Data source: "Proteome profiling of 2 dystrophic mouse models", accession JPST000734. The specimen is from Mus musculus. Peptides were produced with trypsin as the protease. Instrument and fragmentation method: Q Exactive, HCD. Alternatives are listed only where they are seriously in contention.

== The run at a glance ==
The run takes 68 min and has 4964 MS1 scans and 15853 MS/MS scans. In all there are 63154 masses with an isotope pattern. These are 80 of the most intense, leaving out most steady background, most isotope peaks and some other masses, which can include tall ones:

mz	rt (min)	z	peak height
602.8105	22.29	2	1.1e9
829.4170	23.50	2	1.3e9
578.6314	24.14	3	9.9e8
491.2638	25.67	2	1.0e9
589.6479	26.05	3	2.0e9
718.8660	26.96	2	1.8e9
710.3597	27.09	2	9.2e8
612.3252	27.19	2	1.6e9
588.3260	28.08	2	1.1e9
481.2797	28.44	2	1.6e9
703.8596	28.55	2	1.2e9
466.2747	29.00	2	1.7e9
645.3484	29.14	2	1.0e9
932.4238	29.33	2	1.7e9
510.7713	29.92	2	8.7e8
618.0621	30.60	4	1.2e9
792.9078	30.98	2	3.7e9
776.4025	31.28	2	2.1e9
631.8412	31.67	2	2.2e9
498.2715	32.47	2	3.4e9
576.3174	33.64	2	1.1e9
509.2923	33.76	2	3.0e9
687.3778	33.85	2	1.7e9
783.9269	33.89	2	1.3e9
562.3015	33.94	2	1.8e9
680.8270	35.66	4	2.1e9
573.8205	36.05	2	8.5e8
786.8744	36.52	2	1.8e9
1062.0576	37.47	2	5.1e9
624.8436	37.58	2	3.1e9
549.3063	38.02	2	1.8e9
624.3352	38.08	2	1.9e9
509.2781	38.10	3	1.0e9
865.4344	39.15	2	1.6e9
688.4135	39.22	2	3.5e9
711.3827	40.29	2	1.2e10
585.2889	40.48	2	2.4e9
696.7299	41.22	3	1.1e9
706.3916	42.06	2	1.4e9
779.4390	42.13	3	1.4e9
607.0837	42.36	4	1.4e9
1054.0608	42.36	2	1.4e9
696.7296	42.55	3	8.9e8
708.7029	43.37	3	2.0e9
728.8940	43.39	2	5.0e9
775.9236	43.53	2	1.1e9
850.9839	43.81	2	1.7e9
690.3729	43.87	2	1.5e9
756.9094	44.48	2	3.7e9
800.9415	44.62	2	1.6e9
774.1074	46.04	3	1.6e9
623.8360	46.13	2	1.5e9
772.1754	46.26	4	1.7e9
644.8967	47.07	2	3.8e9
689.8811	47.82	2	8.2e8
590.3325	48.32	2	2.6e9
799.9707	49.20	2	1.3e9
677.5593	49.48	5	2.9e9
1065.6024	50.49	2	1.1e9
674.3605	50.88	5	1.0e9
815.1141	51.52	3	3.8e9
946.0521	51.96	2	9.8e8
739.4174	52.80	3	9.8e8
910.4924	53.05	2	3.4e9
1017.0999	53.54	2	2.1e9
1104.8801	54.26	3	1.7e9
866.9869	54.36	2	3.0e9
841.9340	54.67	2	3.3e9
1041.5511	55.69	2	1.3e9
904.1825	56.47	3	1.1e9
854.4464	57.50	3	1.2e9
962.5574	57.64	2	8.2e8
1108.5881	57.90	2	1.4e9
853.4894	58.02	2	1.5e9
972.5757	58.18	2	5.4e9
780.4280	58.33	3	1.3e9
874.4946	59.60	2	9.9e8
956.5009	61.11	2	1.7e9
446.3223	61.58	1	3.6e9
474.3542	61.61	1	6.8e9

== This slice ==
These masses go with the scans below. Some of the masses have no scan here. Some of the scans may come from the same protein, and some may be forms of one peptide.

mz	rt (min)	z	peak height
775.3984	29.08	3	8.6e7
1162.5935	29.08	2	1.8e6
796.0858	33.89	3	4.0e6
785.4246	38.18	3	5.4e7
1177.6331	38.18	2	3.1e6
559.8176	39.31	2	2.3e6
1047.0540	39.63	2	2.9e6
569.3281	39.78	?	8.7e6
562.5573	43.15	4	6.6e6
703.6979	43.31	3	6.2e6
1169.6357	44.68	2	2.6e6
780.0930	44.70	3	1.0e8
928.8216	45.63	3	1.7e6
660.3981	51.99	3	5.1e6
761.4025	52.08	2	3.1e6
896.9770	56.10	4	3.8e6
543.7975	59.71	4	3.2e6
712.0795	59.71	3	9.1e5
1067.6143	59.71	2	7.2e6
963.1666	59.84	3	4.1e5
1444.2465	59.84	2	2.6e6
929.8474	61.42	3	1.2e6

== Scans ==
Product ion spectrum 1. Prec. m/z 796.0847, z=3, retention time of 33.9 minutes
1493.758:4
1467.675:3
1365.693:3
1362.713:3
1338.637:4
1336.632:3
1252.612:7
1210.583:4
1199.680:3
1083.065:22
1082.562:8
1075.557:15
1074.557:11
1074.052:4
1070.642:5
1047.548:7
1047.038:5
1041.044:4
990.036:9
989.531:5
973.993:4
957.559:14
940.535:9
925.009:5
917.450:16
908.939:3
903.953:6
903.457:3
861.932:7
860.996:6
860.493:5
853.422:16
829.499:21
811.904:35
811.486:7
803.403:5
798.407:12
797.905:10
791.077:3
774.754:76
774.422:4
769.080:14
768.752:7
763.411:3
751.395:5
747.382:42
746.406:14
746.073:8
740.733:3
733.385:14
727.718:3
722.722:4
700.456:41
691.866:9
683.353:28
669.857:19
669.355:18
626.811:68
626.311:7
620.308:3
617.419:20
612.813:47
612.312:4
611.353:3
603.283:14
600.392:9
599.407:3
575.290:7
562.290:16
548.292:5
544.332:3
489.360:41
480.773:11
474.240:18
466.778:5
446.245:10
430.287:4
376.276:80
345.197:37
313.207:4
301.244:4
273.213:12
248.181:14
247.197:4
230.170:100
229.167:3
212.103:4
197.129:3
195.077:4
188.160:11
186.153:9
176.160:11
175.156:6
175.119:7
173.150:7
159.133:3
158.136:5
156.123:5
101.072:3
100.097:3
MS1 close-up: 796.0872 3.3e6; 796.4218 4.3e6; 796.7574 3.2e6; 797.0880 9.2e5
Peak identities: 230.170 tag ion; 376.276 y1; 774.754 prec-CH4SO+++; 626.811 b6++; 747.382 b8++; 489.360 y2; 700.456 y4-CH4SO; 345.197 b1; 811.904 b9++; 683.353 b7++; 829.499 y5-CH4SO; 617.419 y3; 474.240 b2; 562.290 b5++; 603.283 b3; 957.559 y6-CH4SO; 480.773 b4++; 446.245 a2; 600.392 y3-NH3; 1252.612 b6; 575.290 a3; 1070.642 y7-CH4SO; 1493.758 b8; 599.407 y3-H2O; 1365.693 b7; 1199.680 y8-CH4SO; 101.072 imm Q; 1362.713 y9-CH4SO
Suggested sequence: [+229.1629]-DEEK[+229.1629]M[+31.9898]ELQEM[+15.9949]QLK[+229.1629]
Confidence in the match: fairly confident, 90%
Also possible: none
From: Tropomyosin beta chain (Tpm2, P58774)

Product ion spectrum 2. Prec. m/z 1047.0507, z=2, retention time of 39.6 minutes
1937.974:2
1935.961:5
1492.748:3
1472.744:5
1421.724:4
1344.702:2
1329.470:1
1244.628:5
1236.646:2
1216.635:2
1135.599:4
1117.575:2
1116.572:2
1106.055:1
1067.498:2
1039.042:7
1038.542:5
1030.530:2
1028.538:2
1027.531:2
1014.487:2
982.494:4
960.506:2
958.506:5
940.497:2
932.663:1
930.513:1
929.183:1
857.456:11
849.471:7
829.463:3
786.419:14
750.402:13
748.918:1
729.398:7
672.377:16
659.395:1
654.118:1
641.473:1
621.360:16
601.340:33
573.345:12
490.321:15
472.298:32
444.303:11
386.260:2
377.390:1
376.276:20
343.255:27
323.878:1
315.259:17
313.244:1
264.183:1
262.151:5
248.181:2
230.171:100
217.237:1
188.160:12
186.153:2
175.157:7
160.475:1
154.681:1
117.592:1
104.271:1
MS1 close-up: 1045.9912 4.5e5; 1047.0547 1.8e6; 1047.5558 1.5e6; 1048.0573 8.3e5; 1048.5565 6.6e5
Peak identities: 230.171 tag ion; 601.340 b3; 472.298 b2; 343.255 b1; 376.276 y1; 315.259 a1; 672.377 b4; 621.360 y3; 490.321 y2; 786.419 b6; 750.402 y4; 573.345 a3; 444.303 a2; 857.456 b7; 729.398 b5; 849.471 y5; 1039.042 prec-NH3++ M+1; 1472.744 b13; 1244.628 b11; 1038.542 prec-NH3++; 958.506 b8; 1135.599 y8; 1421.724 y12; 829.463 a7; 1117.575 b10 M+1; 1116.572 b10; 940.497 b8-H2O; 1236.646 y9; 960.506 y6-NH3; 1028.538 b9-H2O M+1; 1216.635 a11; 1027.531 b9-H2O; 930.513 a8
Suggested sequence: [+229.1629]-LEEAGGATSAQVEMNK[+229.1629]
Confidence in the match: confident, 99%
Also possible: none
From: Myosin-8 (Myh8, P13542)

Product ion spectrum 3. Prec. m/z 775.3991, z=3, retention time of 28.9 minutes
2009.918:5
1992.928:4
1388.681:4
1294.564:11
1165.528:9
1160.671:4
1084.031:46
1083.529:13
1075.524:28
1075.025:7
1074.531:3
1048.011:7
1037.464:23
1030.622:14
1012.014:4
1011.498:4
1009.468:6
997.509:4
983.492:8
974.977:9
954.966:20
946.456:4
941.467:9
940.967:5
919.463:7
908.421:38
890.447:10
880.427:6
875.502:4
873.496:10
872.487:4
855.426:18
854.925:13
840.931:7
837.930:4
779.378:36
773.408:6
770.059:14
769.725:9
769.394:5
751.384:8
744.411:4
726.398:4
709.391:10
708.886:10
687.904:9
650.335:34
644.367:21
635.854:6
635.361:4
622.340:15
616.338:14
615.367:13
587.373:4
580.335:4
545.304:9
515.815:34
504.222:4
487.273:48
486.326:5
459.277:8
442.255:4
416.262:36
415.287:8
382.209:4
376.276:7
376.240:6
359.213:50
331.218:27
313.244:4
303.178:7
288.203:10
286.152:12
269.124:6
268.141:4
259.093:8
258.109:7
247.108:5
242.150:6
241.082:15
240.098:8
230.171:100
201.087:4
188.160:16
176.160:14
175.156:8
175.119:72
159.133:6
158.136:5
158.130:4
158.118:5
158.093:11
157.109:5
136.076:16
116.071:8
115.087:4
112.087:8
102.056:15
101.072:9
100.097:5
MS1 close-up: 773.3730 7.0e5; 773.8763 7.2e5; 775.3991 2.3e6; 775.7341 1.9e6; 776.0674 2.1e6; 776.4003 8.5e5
Peak identities: 230.171 tag ion; 175.119 y1; 359.213 b1; 487.273 b2; 908.421 b5; 416.262 y3; 779.378 b4; 515.815 y7++; 650.335 b3; 331.218 a1; 1037.464 b6; 644.367 y9++; 954.966 b12++; 855.426 b10++ M+1; 136.076 imm Y; 102.056 imm E; 622.340 a3; 241.082 EE-H2O internal; 770.059 prec-NH3+++ M+1; 616.338 y5; 1030.622 y7; 854.925 b10++; 615.367 EGK[+229.1629]A internal; 286.152 y2-NH3; 158.093 y1-NH3; 1294.564 b8; 709.391 y10++ M+1; 708.886 y10++; 890.447 b11++; 974.977 y14-NH3++; 545.304 y4; 101.072 imm Q; 1165.528 b7; 769.725 prec-NH3+++; 259.093 EE internal; 751.384 a4; 112.087 imm R-NH3; 459.277 a2; 983.492 y14++; 240.098 EQ-H2O internal; 415.287 GK[+229.1629] internal; 303.178 y2; 919.463 y13++; 258.109 EQ internal; 242.150 LQ internal; 635.854 y9-NH3++; 1009.468 a6; 880.427 a5; 773.408 y11++; 486.326 GK[+229.1629]A internal; 769.394 prec-H2O+++; 157.109 y1-H2O; 946.456 b12-NH3++; 837.930 y12++; 201.087 AE internal; 635.361 y9-H2O++; 580.335 y8++
Suggested sequence: [+229.1629]-EQYEEEQEGK[+229.1629]AELQR
Confidence in the match: confident, 99%
Also possible: none
From: Myosin-8 (Myh8, P13542) (or a close relative)

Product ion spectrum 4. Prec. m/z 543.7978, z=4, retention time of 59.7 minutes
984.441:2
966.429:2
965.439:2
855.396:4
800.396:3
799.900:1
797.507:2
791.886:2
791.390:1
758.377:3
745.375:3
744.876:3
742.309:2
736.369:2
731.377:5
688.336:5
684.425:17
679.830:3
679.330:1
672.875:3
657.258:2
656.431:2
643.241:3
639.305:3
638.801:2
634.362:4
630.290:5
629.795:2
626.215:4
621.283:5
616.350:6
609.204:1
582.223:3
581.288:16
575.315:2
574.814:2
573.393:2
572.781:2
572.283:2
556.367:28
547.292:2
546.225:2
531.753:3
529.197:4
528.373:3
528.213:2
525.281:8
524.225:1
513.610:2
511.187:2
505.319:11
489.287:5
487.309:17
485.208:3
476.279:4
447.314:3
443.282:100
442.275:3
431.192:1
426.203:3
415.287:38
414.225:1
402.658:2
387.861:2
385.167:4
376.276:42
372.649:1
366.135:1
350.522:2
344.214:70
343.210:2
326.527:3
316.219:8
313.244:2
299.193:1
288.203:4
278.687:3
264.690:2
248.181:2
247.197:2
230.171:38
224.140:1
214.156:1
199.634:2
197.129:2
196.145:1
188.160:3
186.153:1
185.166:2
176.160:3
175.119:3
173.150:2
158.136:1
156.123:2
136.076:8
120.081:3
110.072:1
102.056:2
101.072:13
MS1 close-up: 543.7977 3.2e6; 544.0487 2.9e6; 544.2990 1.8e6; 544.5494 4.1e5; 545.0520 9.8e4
Peak identities: none
Suggested sequence: unassigned

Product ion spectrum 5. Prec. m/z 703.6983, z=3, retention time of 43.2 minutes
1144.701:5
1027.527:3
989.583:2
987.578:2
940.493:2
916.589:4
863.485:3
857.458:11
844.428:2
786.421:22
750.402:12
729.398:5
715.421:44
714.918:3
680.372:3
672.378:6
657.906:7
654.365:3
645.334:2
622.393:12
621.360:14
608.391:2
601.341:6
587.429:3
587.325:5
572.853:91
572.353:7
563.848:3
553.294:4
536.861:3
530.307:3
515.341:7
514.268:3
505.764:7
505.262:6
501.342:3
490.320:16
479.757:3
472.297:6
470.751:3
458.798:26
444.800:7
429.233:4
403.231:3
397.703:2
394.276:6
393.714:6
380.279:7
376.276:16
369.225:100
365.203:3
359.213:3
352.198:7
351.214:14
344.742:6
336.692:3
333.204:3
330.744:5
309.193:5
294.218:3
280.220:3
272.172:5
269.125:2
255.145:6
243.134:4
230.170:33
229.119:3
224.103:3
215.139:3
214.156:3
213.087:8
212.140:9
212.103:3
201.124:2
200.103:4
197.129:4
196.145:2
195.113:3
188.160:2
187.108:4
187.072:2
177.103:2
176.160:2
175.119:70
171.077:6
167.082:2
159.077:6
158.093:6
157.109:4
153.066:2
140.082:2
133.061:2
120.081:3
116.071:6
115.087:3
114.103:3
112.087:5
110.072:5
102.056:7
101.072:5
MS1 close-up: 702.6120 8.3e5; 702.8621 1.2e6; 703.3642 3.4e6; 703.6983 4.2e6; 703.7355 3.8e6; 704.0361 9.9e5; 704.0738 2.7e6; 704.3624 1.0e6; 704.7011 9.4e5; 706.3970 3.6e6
Against scan 2, this peptide measures about 15.99 Da heavier. The peaks in common include scan 2's b2, b3, b4, b5, b6, b7, y1 and y2.
Peak identities: 230.170 tag ion; 786.421 b6; 376.276 y1; 490.320 y2; 857.458 b7; 102.056 imm E; 472.297 b2; 672.378 b4; 601.341 b3; 729.398 b5; 101.072 imm Q; 654.365 b4-H2O; 1027.527 b9-H2O; 940.493 b8-H2O
Suggested sequence: [+229.1629]-LEEAGGATSAQVEM[+15.9949]NK[+229.1629]
Confidence in the match: fairly confident, 90%
Also possible: none
From: Myosin-8 (Myh8, P13542)

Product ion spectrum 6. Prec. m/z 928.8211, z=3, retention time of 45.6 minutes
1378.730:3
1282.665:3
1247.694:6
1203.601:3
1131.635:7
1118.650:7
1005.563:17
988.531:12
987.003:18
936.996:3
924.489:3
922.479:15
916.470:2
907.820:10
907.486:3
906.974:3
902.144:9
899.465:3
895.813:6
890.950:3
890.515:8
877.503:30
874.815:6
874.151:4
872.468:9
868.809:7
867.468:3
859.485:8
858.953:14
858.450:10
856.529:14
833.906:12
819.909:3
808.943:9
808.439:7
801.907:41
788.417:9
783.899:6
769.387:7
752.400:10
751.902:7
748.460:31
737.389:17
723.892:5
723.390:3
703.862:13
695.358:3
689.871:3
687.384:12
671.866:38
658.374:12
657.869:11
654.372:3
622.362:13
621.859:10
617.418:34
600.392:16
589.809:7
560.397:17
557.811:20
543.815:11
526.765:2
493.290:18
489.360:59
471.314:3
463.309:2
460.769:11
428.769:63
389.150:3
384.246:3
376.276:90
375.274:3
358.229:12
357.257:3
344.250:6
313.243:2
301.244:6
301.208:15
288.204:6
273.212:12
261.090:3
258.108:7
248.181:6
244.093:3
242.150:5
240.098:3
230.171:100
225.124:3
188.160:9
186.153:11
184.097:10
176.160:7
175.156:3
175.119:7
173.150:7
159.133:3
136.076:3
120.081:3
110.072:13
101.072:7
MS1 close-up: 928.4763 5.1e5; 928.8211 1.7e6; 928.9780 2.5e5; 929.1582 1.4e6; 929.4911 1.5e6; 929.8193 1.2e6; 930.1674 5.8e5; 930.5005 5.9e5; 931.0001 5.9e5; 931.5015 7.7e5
Relative to scan 1, this peptide measures about 398.21 Da heavier. Shared peaks include that scan's y1, y2 and y3.
Peak identities: 230.171 tag ion; 376.276 y1; 489.360 y2; 617.418 y3; 748.460 y4; 877.503 y5; 1005.563 y6; 600.392 y3-NH3; 301.208 b1; 856.529 b4-CH4SO; 703.862 b7++; 833.906 b9++; 273.212 a1; 988.531 y6-NH3; 460.769 b4++; 907.820 prec-CH4SO+++ M+1; 859.485 y5-H2O; 1118.650 y7; 101.072 imm Q; 589.809 b6++; 769.387 b8++; 1247.694 y8; 907.486 prec-CH4SO+++; 389.150 QEM internal; 1378.730 y9; 384.246 b2-CH4SO; 689.871 y9++; 695.358 b7-NH3++
Suggested sequence: [+229.1629]-AM[+15.9949]K[+229.1629]DEEK[+100.0160]MELQEMQLK[+229.1629]
Confidence in the match: fairly confident, 90%
Also possible: none
From: Tropomyosin beta chain (Tpm2, P58774)

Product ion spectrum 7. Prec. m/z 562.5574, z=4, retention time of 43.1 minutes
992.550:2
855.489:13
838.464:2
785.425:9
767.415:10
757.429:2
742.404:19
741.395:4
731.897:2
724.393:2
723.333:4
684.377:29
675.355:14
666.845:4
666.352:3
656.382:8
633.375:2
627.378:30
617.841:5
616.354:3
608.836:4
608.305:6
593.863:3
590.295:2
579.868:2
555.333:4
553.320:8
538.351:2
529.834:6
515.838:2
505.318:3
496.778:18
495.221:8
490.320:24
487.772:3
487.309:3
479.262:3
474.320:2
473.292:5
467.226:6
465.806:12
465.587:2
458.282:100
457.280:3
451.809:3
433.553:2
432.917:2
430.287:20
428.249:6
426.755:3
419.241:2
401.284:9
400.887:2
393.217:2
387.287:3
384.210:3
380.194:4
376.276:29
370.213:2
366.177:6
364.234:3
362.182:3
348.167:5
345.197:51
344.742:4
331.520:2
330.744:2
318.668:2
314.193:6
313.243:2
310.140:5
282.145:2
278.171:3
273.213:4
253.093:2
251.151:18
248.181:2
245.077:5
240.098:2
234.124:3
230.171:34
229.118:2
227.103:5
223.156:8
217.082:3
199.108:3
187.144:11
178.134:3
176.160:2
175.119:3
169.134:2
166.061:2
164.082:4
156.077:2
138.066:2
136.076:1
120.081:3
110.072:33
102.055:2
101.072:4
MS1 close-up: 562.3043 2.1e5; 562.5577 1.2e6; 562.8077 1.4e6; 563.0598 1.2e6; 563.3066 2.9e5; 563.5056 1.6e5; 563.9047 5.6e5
Peak identities: 458.282 b2; 345.197 b1; 230.171 tag ion; 110.072 imm H; 627.378 y3; 684.377 b4; 376.276 y1; 490.320 y2; 430.287 a2; 742.404 y4; 251.151 LH internal; 496.778 y6++; 675.355 y9++; 855.489 y5; 767.415 b5-H2O; 785.425 b5; 223.156 LH-CO internal; 553.320 y7++; 656.382 a4; 495.221 DELH internal; 366.177 HLD internal; 428.249 y5++; 314.193 y3++; 617.841 y8++; 245.077 DE internal; 473.292 y2-NH3; 227.103 PE internal; 666.845 y9-NH3++; 608.836 y8-H2O++; 555.333 b3; 380.194 ELH internal; 479.262 LHLD internal; 666.352 y9-H2O++; 217.082 DE-CO internal; 364.234 LHL internal; 487.772 y6-H2O++; 362.182 ELH-H2O internal; 199.108 PE-CO internal; 757.429 a5; 731.897 y10++; 102.055 imm E; 724.393 y4-H2O; 419.241 y5-H2O++; 992.550 y6; 253.093 DH internal; 229.118 LD internal; 331.520 y6+++; 838.464 y5-NH3
Suggested sequence: [+229.1629]-DLPETLDELHLDHNK[+229.1629]
Confidence in the match: confident, 99%
Also possible: none
From: Biglycan (Bgn, Q3TAF9)

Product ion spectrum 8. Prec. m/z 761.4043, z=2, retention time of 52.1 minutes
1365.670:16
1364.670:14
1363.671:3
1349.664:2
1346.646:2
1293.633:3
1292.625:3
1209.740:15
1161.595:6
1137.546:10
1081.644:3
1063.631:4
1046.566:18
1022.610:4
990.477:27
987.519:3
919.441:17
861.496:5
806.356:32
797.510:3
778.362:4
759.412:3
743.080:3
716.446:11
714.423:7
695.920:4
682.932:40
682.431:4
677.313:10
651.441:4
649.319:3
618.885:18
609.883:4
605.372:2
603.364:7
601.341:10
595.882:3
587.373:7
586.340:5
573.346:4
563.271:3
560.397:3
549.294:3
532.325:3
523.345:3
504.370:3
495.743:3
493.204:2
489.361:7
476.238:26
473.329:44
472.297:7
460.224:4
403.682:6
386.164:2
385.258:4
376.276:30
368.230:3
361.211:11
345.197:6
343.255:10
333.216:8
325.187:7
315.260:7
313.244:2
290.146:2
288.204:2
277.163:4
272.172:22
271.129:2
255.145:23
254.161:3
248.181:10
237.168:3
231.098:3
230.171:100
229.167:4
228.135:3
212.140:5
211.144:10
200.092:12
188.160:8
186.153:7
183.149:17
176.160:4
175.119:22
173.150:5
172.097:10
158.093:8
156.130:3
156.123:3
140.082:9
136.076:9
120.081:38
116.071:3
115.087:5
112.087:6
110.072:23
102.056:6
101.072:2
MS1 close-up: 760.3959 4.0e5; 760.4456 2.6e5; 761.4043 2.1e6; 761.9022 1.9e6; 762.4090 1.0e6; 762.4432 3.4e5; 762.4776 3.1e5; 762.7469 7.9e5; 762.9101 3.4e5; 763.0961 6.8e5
Peak identities: 230.171 tag ion; 120.081 imm F; 806.356 b5; 990.477 b7; 476.238 b2; 255.145 y2-NH3; 272.172 y2; 175.119 y1; 1046.566 y9; 919.441 b6; 716.446 y6; 361.211 b1; 1137.546 b8; 677.313 b4; 158.093 y1-NH3; 333.216 a1; 603.364 y5; 102.056 imm E; 1161.595 y10; 112.087 imm R-NH3; 586.340 y5-NH3; 778.362 a5; 385.258 y3; 532.325 y4; 563.271 b3; 254.161 y2-H2O; 649.319 a4; 368.230 y3-NH3
Suggested sequence: [+229.1629]-MDSNELAFIPR
Confidence in the match: confident, 99%
Also possible: none
From: Immunoglobulin superfamily containing leucine-rich repeat protein (Islr, Q6GU68)

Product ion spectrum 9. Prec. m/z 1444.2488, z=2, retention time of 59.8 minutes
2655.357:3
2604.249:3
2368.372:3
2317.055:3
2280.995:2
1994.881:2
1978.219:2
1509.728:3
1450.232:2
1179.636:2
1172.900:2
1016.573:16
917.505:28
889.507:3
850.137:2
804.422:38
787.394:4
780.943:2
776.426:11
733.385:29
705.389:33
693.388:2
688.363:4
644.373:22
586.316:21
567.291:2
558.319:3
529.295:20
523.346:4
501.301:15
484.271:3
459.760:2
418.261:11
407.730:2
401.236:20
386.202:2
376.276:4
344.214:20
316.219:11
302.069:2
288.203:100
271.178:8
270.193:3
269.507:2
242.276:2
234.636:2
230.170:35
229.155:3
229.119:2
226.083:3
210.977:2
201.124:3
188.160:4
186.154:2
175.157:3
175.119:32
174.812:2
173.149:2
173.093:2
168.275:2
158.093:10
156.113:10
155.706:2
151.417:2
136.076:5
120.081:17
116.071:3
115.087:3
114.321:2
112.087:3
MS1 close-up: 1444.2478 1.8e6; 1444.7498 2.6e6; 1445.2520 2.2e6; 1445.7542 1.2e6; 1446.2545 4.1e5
Peak identities: 288.203 y2; 804.422 b6; 230.170 tag ion; 705.389 a5; 175.119 y1; 733.385 b5; 917.505 b7; 644.373 y5; 586.316 b4; 344.214 b1; 529.295 b3; 401.236 b2; 120.081 imm F; 1016.573 b8; 501.301 a3; 316.219 a1; 776.426 a6; 158.093 y1-NH3; 271.178 y2-NH3; 136.076 imm Y; 787.394 b6-NH3; 201.124 SI internal; 270.193 y2-H2O; 889.507 a7; 112.087 imm R-NH3; 558.319 a4; 1179.636 b9; 386.202 y3-NH3; 229.119 DL internal; 173.093 TA internal
Suggested sequence: [+229.1629]-NGQGFALVYSITAQSTFNDLQDLR
Confidence in the match: confident, 99%
Also possible: none
From: Ras-related protein Rap-1A (Rap1a, P62835) (or a close relative)

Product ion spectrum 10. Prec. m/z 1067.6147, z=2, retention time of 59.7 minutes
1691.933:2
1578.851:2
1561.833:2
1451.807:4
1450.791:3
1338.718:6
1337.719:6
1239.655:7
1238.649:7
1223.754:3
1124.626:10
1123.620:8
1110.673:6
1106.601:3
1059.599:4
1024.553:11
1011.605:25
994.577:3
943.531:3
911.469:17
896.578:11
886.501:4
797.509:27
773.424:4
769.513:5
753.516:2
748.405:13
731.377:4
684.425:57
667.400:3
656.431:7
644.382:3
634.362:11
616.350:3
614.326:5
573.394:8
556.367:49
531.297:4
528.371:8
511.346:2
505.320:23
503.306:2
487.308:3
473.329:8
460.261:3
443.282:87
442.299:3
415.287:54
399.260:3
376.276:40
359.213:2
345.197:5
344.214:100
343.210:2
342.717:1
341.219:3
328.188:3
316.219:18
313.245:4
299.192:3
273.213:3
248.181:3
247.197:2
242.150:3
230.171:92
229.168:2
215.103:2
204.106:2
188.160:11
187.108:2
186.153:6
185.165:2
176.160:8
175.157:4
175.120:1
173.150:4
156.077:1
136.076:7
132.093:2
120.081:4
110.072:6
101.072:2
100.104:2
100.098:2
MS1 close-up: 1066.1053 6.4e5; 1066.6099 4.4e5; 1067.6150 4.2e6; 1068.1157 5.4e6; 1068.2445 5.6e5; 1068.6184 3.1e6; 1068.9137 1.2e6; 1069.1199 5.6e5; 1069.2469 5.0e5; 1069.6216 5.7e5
Peak identities: 344.214 b1; 230.171 tag ion; 443.282 b2; 684.425 b4; 415.287 a2; 556.367 b3; 376.276 y1; 797.509 b5; 1011.605 b7; 505.320 y2; 316.219 a1; 911.469 y5; 748.405 y4; 1024.553 y6; 896.578 b6; 634.362 y3; 1124.626 y7 M+1; 1123.620 y7; 528.371 a3; 1239.655 y8 M+1; 136.076 imm Y; 656.431 a4; 1238.649 y8; 1110.673 b8; 1338.718 y9 M+1; 1337.719 y9; 769.513 a5; 1451.807 y10 M+1; 731.377 y4-NH3; 242.150 IQ internal; 487.308 y2-H2O; 1450.791 y10; 616.350 y3-H2O; 328.188 LVD internal; 1223.754 b9; 1106.601 y7-NH3; 667.400 b4-NH3; 341.219 VIQ internal; 994.577 b7-NH3; 1578.851 y11; 187.108 VD-CO internal; 1561.833 y11-NH3; 215.103 VD internal; 101.072 imm Q; 1691.933 y12
Suggested sequence: [+229.1629]-NVIQLVDVLYNEEK[+229.1629]
Confidence in the match: confident, 99%
Also possible: none
From: Serine/threonine-protein kinase STK11 (Stk11, Q9WTK7)

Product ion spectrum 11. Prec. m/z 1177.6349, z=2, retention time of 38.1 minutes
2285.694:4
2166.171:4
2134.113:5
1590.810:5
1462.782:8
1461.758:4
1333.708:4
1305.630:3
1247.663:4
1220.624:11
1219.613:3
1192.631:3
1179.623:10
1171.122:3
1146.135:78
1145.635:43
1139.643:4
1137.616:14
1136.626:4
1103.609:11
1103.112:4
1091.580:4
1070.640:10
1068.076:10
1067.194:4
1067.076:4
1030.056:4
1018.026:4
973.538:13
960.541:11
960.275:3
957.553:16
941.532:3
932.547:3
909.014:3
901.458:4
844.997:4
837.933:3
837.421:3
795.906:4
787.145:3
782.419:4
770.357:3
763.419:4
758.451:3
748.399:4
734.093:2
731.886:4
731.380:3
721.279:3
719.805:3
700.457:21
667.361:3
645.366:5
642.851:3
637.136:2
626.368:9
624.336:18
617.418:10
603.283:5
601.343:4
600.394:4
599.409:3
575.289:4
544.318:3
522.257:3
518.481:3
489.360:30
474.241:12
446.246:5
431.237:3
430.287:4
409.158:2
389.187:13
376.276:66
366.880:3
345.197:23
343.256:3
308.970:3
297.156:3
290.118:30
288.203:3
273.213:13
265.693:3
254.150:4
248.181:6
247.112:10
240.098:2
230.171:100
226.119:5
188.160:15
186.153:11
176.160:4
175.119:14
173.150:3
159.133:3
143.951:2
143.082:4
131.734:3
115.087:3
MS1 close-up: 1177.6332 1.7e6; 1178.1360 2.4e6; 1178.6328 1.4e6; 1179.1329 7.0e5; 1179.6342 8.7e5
Against scan 1, the neutral mass is about 31.98 Da lighter. Shared peaks include that scan's b1, b2, b3, y1, y2 and y3. Shifted by that mass, divided by the ion's charge: that scan's b6 to 1220.624, b7 to 1333.708, b7++ to 667.361, b8 to 1461.758, b8++ to 731.380.
Peak identities: 230.171 tag ion; 1146.135 prec-CH4SO++ M+1; 376.276 y1; 1145.635 prec-CH4SO++; 489.360 y2; 345.197 b1; 700.457 y4-CH4SO; 957.553 y6-CH4SO; 389.187 M[+15.9949]QL internal; 474.241 b2; 960.541 b4; 1220.624 b6; 617.418 y3; 1070.640 y7-CH4SO; 446.246 a2; 1590.810 b9; 603.283 b3; 1091.580 b5; 575.289 a3; 1333.708 b7; 731.886 b8++ M+1; 1461.758 b8; 600.394 y3-NH3; 795.906 b9++; 932.547 a4; 1192.631 a6; 731.380 b8++; 667.361 b7++; 599.409 y3-H2O
Suggested sequence: [+229.1629]-DEEK[+229.1629]MELQEM[+15.9949]QLK[+229.1629]
Confidence in the match: confident, 99%
Also possible: none
From: Tropomyosin beta chain (Tpm2, P58774)

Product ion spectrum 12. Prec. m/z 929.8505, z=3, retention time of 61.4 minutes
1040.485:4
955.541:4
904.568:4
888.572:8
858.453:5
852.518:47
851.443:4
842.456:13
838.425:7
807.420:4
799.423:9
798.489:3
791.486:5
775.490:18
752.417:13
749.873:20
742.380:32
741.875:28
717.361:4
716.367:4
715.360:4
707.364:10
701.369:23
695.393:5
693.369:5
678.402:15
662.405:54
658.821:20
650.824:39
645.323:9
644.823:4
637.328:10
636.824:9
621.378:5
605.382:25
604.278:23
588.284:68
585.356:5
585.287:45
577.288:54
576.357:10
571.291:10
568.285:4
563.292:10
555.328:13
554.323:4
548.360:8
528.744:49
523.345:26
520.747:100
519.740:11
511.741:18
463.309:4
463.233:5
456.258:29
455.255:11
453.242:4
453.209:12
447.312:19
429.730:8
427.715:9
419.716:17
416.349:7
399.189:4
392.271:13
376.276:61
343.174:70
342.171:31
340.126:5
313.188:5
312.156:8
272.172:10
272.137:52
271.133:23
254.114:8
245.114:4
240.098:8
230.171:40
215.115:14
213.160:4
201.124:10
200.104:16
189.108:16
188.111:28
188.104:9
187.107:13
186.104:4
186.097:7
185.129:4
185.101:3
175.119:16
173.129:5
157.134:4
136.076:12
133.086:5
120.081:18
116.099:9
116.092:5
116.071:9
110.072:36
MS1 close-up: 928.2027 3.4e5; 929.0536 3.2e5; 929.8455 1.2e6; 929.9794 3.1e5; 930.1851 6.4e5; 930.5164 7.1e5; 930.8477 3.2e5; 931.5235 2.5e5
Peak identities: none
Suggested sequence: unassigned

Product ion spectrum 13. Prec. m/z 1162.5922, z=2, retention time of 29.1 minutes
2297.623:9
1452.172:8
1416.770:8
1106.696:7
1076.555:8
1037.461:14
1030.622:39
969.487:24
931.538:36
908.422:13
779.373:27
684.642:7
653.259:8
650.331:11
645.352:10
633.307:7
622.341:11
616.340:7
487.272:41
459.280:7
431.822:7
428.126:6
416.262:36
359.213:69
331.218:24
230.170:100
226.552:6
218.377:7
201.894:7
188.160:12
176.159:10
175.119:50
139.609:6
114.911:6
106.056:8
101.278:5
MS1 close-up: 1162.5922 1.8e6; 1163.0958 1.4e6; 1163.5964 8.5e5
The same neutral mass as scan 3, in a different charge state and at about the same time. Recurring here: that scan's b3, b4, b5, b6, y1, y3, y5 and y7.
Peak identities: 230.170 tag ion; 359.213 b1; 175.119 y1; 487.272 b2; 1030.622 y7; 416.262 y3; 779.373 b4; 331.218 a1; 1037.461 b6; 908.422 b5; 650.331 b3; 622.341 a3; 1416.770 y10; 616.340 y5; 633.307 b3-NH3; 459.280 a2
Suggested sequence: [+229.1629]-EQYEEEQEGK[+229.1629]AELQR
Confidence in the match: confident, 99%
Also possible: none
From: Myosin-8 (Myh8, P13542) (or a close relative)

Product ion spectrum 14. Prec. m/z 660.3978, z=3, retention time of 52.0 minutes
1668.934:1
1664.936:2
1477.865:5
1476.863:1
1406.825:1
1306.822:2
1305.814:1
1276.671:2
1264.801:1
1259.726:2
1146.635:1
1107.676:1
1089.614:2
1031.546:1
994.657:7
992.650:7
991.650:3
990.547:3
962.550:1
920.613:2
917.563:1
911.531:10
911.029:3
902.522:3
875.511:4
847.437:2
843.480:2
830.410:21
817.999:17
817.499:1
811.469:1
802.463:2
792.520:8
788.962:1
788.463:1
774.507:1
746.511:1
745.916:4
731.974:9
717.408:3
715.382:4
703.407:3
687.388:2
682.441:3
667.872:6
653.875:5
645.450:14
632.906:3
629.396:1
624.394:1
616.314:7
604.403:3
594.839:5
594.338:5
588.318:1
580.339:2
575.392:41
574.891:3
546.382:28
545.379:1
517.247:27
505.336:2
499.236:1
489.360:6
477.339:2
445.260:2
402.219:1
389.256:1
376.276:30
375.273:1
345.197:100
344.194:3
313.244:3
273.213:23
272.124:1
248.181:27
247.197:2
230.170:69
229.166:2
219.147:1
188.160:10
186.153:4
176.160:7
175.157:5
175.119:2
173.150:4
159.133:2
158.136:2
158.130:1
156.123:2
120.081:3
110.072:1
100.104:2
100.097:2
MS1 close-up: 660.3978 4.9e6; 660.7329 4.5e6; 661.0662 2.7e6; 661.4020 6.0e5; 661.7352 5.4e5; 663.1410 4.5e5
Peak identities: 345.197 b1; 230.170 tag ion; 575.392 y6++; 376.276 y1; 546.382 y3; 517.247 b3; 830.410 b6; 817.999 y11++; 645.450 y4; 731.974 y9++; 792.520 y5; 616.314 b4; 667.872 b8++; 489.360 y2; 594.839 b7++ M+1; 594.338 b7++; 715.382 b5; 745.916 b10++; 120.081 imm F; 717.408 b9++; 604.403 K[+229.1629]FV internal; 632.906 y7++; 682.441 y8++; 687.388 a5; 505.336 K[+229.1629]F internal; 802.463 b11++; 477.339 K[+229.1629]F-CO internal; 402.219 b2; 272.124 GDV internal; 1264.801 y7; 588.318 a4; 499.236 b3-H2O; 624.394 y7-NH3++
Suggested sequence: [+229.1629]-N[+0.9840]GDVVDK[+229.1629]FVGIK[+229.1629]
Confidence in the match: confident, 99%
Also possible: none
From: Thioredoxin, mitochondrial (Txn2, P97493)

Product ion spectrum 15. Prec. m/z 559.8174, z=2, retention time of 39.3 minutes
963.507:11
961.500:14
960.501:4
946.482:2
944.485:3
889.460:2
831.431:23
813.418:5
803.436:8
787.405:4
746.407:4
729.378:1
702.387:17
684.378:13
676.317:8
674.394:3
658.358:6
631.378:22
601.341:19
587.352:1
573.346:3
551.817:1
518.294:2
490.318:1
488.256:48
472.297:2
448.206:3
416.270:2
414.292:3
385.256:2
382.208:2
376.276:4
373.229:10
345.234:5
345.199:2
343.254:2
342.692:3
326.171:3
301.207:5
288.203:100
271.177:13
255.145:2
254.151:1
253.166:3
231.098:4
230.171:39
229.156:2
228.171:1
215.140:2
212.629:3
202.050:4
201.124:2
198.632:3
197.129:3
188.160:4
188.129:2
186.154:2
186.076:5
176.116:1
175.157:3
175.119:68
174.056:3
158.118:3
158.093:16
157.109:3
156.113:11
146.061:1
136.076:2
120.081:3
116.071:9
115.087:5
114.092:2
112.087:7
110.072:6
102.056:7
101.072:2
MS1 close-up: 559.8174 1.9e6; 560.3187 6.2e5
Peak identities: 288.203 y2; 175.119 y1; 488.256 b2; 230.171 tag ion; 831.431 b5; 631.378 y5; 601.341 b3; 702.387 b4; 158.093 y1-NH3; 684.378 b4-H2O; 271.177 y2-NH3; 373.229 b1; 803.436 a5; 102.056 imm E; 112.087 imm R-NH3; 345.234 a1; 813.418 b5-H2O; 746.407 y6; 231.098 TE internal; 573.346 a3; 157.109 y1-H2O; 674.394 a4; 197.129 LT-H2O internal; 215.140 LT internal; 518.294 y4; 729.378 y6-NH3
Suggested sequence: [+229.1629]-E[+14.0157]DLTEIR
Confidence in the match: fairly confident, 90%
Also possible: none
From: Large ribosomal subunit protein uL10 (Rplp0, P14869)

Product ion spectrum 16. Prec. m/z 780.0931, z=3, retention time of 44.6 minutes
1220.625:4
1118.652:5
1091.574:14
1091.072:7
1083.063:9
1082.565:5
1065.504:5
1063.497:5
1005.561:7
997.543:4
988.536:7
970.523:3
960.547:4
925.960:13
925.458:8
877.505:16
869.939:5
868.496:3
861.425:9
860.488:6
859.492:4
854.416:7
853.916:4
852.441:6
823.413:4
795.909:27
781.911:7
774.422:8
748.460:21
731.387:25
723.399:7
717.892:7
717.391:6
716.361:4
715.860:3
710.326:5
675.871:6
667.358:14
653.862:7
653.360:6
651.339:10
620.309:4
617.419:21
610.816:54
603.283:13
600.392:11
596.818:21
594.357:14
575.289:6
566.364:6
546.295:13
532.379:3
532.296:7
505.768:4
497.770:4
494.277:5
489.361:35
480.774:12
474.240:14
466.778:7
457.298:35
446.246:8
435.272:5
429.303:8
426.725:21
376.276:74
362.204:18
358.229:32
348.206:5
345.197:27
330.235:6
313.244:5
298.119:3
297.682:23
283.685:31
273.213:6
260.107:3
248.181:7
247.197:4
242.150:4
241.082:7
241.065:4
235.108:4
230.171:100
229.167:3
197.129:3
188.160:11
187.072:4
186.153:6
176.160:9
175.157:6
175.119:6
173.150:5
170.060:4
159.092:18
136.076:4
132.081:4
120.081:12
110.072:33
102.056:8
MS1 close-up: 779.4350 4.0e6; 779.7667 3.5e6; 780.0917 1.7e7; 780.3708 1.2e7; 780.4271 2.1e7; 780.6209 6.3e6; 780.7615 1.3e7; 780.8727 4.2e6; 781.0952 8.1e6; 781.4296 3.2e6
Relative to scan 11, the neutral mass is about 16.00 Da lighter. Shared peaks include that scan's b5, b6, b7++, b8++, b9++, y1, y2 and y3.
Peak identities: 230.171 tag ion; 376.276 y1; 610.816 b6++; 489.361 y2; 795.909 b9++; 345.197 b1; 731.387 b8++; 748.460 y4; 617.419 y3; 877.505 y5; 667.358 b7++; 474.240 b2; 1091.574 b5; 546.295 b5++; 603.283 b3; 925.960 b11++ M+1; 480.774 b4++; 600.392 y3-NH3; 861.425 b10++; 925.458 b11++; 774.422 prec-NH3+++; 446.246 a2; 102.056 imm E; 988.536 y6-NH3; 1005.561 y6; 575.289 a3; 494.277 y6-H2O++; 1118.652 y7; 1220.625 b6; 960.547 b4; 859.492 y5-H2O; 242.150 LQ internal; 997.543 y12++; 868.496 y10++; 260.107 MQ internal
Suggested sequence: [+229.1629]-DEEK[+229.1629]MELQEMQLK[+229.1629]
Confidence in the match: confident, 99%
Also possible: none
From: Tropomyosin beta chain (Tpm2, P58774)

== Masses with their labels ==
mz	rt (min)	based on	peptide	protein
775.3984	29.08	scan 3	[+229.1629]-EQYEEEQEGK[+229.1629]AELQR	Myh8 (or a close relative)
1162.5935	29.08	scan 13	[+229.1629]-EQYEEEQEGK[+229.1629]AELQR	Myh8 (or a close relative)
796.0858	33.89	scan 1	[+229.1629]-DEEK[+229.1629]M[+31.9898]ELQEM[+15.9949]QLK[+229.1629]	Tpm2
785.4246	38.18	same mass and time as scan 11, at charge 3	[+229.1629]-DEEK[+229.1629]MELQEM[+15.9949]QLK[+229.1629]	Tpm2
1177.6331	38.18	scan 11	[+229.1629]-DEEK[+229.1629]MELQEM[+15.9949]QLK[+229.1629]	Tpm2
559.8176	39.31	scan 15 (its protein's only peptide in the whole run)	[+229.1629]-E[+14.0157]DLTEIR	Rplp0 (rests on one peptide)
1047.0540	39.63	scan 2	[+229.1629]-LEEAGGATSAQVEMNK[+229.1629]	Myh8
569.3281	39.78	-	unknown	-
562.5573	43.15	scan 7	[+229.1629]-DLPETLDELHLDHNK[+229.1629]	Bgn
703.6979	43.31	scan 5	[+229.1629]-LEEAGGATSAQVEM[+15.9949]NK[+229.1629]	Myh8
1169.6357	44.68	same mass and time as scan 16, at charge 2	[+229.1629]-DEEK[+229.1629]MELQEMQLK[+229.1629]	Tpm2
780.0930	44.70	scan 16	[+229.1629]-DEEK[+229.1629]MELQEMQLK[+229.1629]	Tpm2
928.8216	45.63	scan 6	[+229.1629]-AM[+15.9949]K[+229.1629]DEEK[+100.0160]MELQEMQLK[+229.1629]	Tpm2
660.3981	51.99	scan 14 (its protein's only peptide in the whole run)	[+229.1629]-N[+0.9840]GDVVDK[+229.1629]FVGIK[+229.1629]	Txn2 (rests on one peptide)
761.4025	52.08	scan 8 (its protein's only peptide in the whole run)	[+229.1629]-MDSNELAFIPR	Islr (rests on one peptide)
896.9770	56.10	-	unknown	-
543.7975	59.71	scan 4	unknown	-
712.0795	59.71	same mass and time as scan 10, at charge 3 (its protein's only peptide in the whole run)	[+229.1629]-NVIQLVDVLYNEEK[+229.1629]	Stk11 (rests on one peptide)
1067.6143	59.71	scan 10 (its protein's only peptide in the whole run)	[+229.1629]-NVIQLVDVLYNEEK[+229.1629]	Stk11 (rests on one peptide)
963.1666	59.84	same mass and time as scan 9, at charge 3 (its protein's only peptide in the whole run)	[+229.1629]-NGQGFALVYSITAQSTFNDLQDLR	Rap1a (or a close relative) (rests on one peptide)
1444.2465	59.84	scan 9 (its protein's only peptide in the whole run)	[+229.1629]-NGQGFALVYSITAQSTFNDLQDLR	Rap1a (or a close relative) (rests on one peptide)
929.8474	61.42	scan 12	unknown	-

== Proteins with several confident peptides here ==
- Scans 1, 6, 11 and 16: 2 peptides of Tropomyosin beta chain (Tpm2, P58774). These scans cover residues 134-149 of its 284 residues.
- Scans 2, 3, 5 and 13: 2 peptides of Myosin-8 (Myh8, P13542). These scans cover residues 1153-1168 and 1348-1362 of its 1937 residues. 1 of the peptides could also come from a close relative.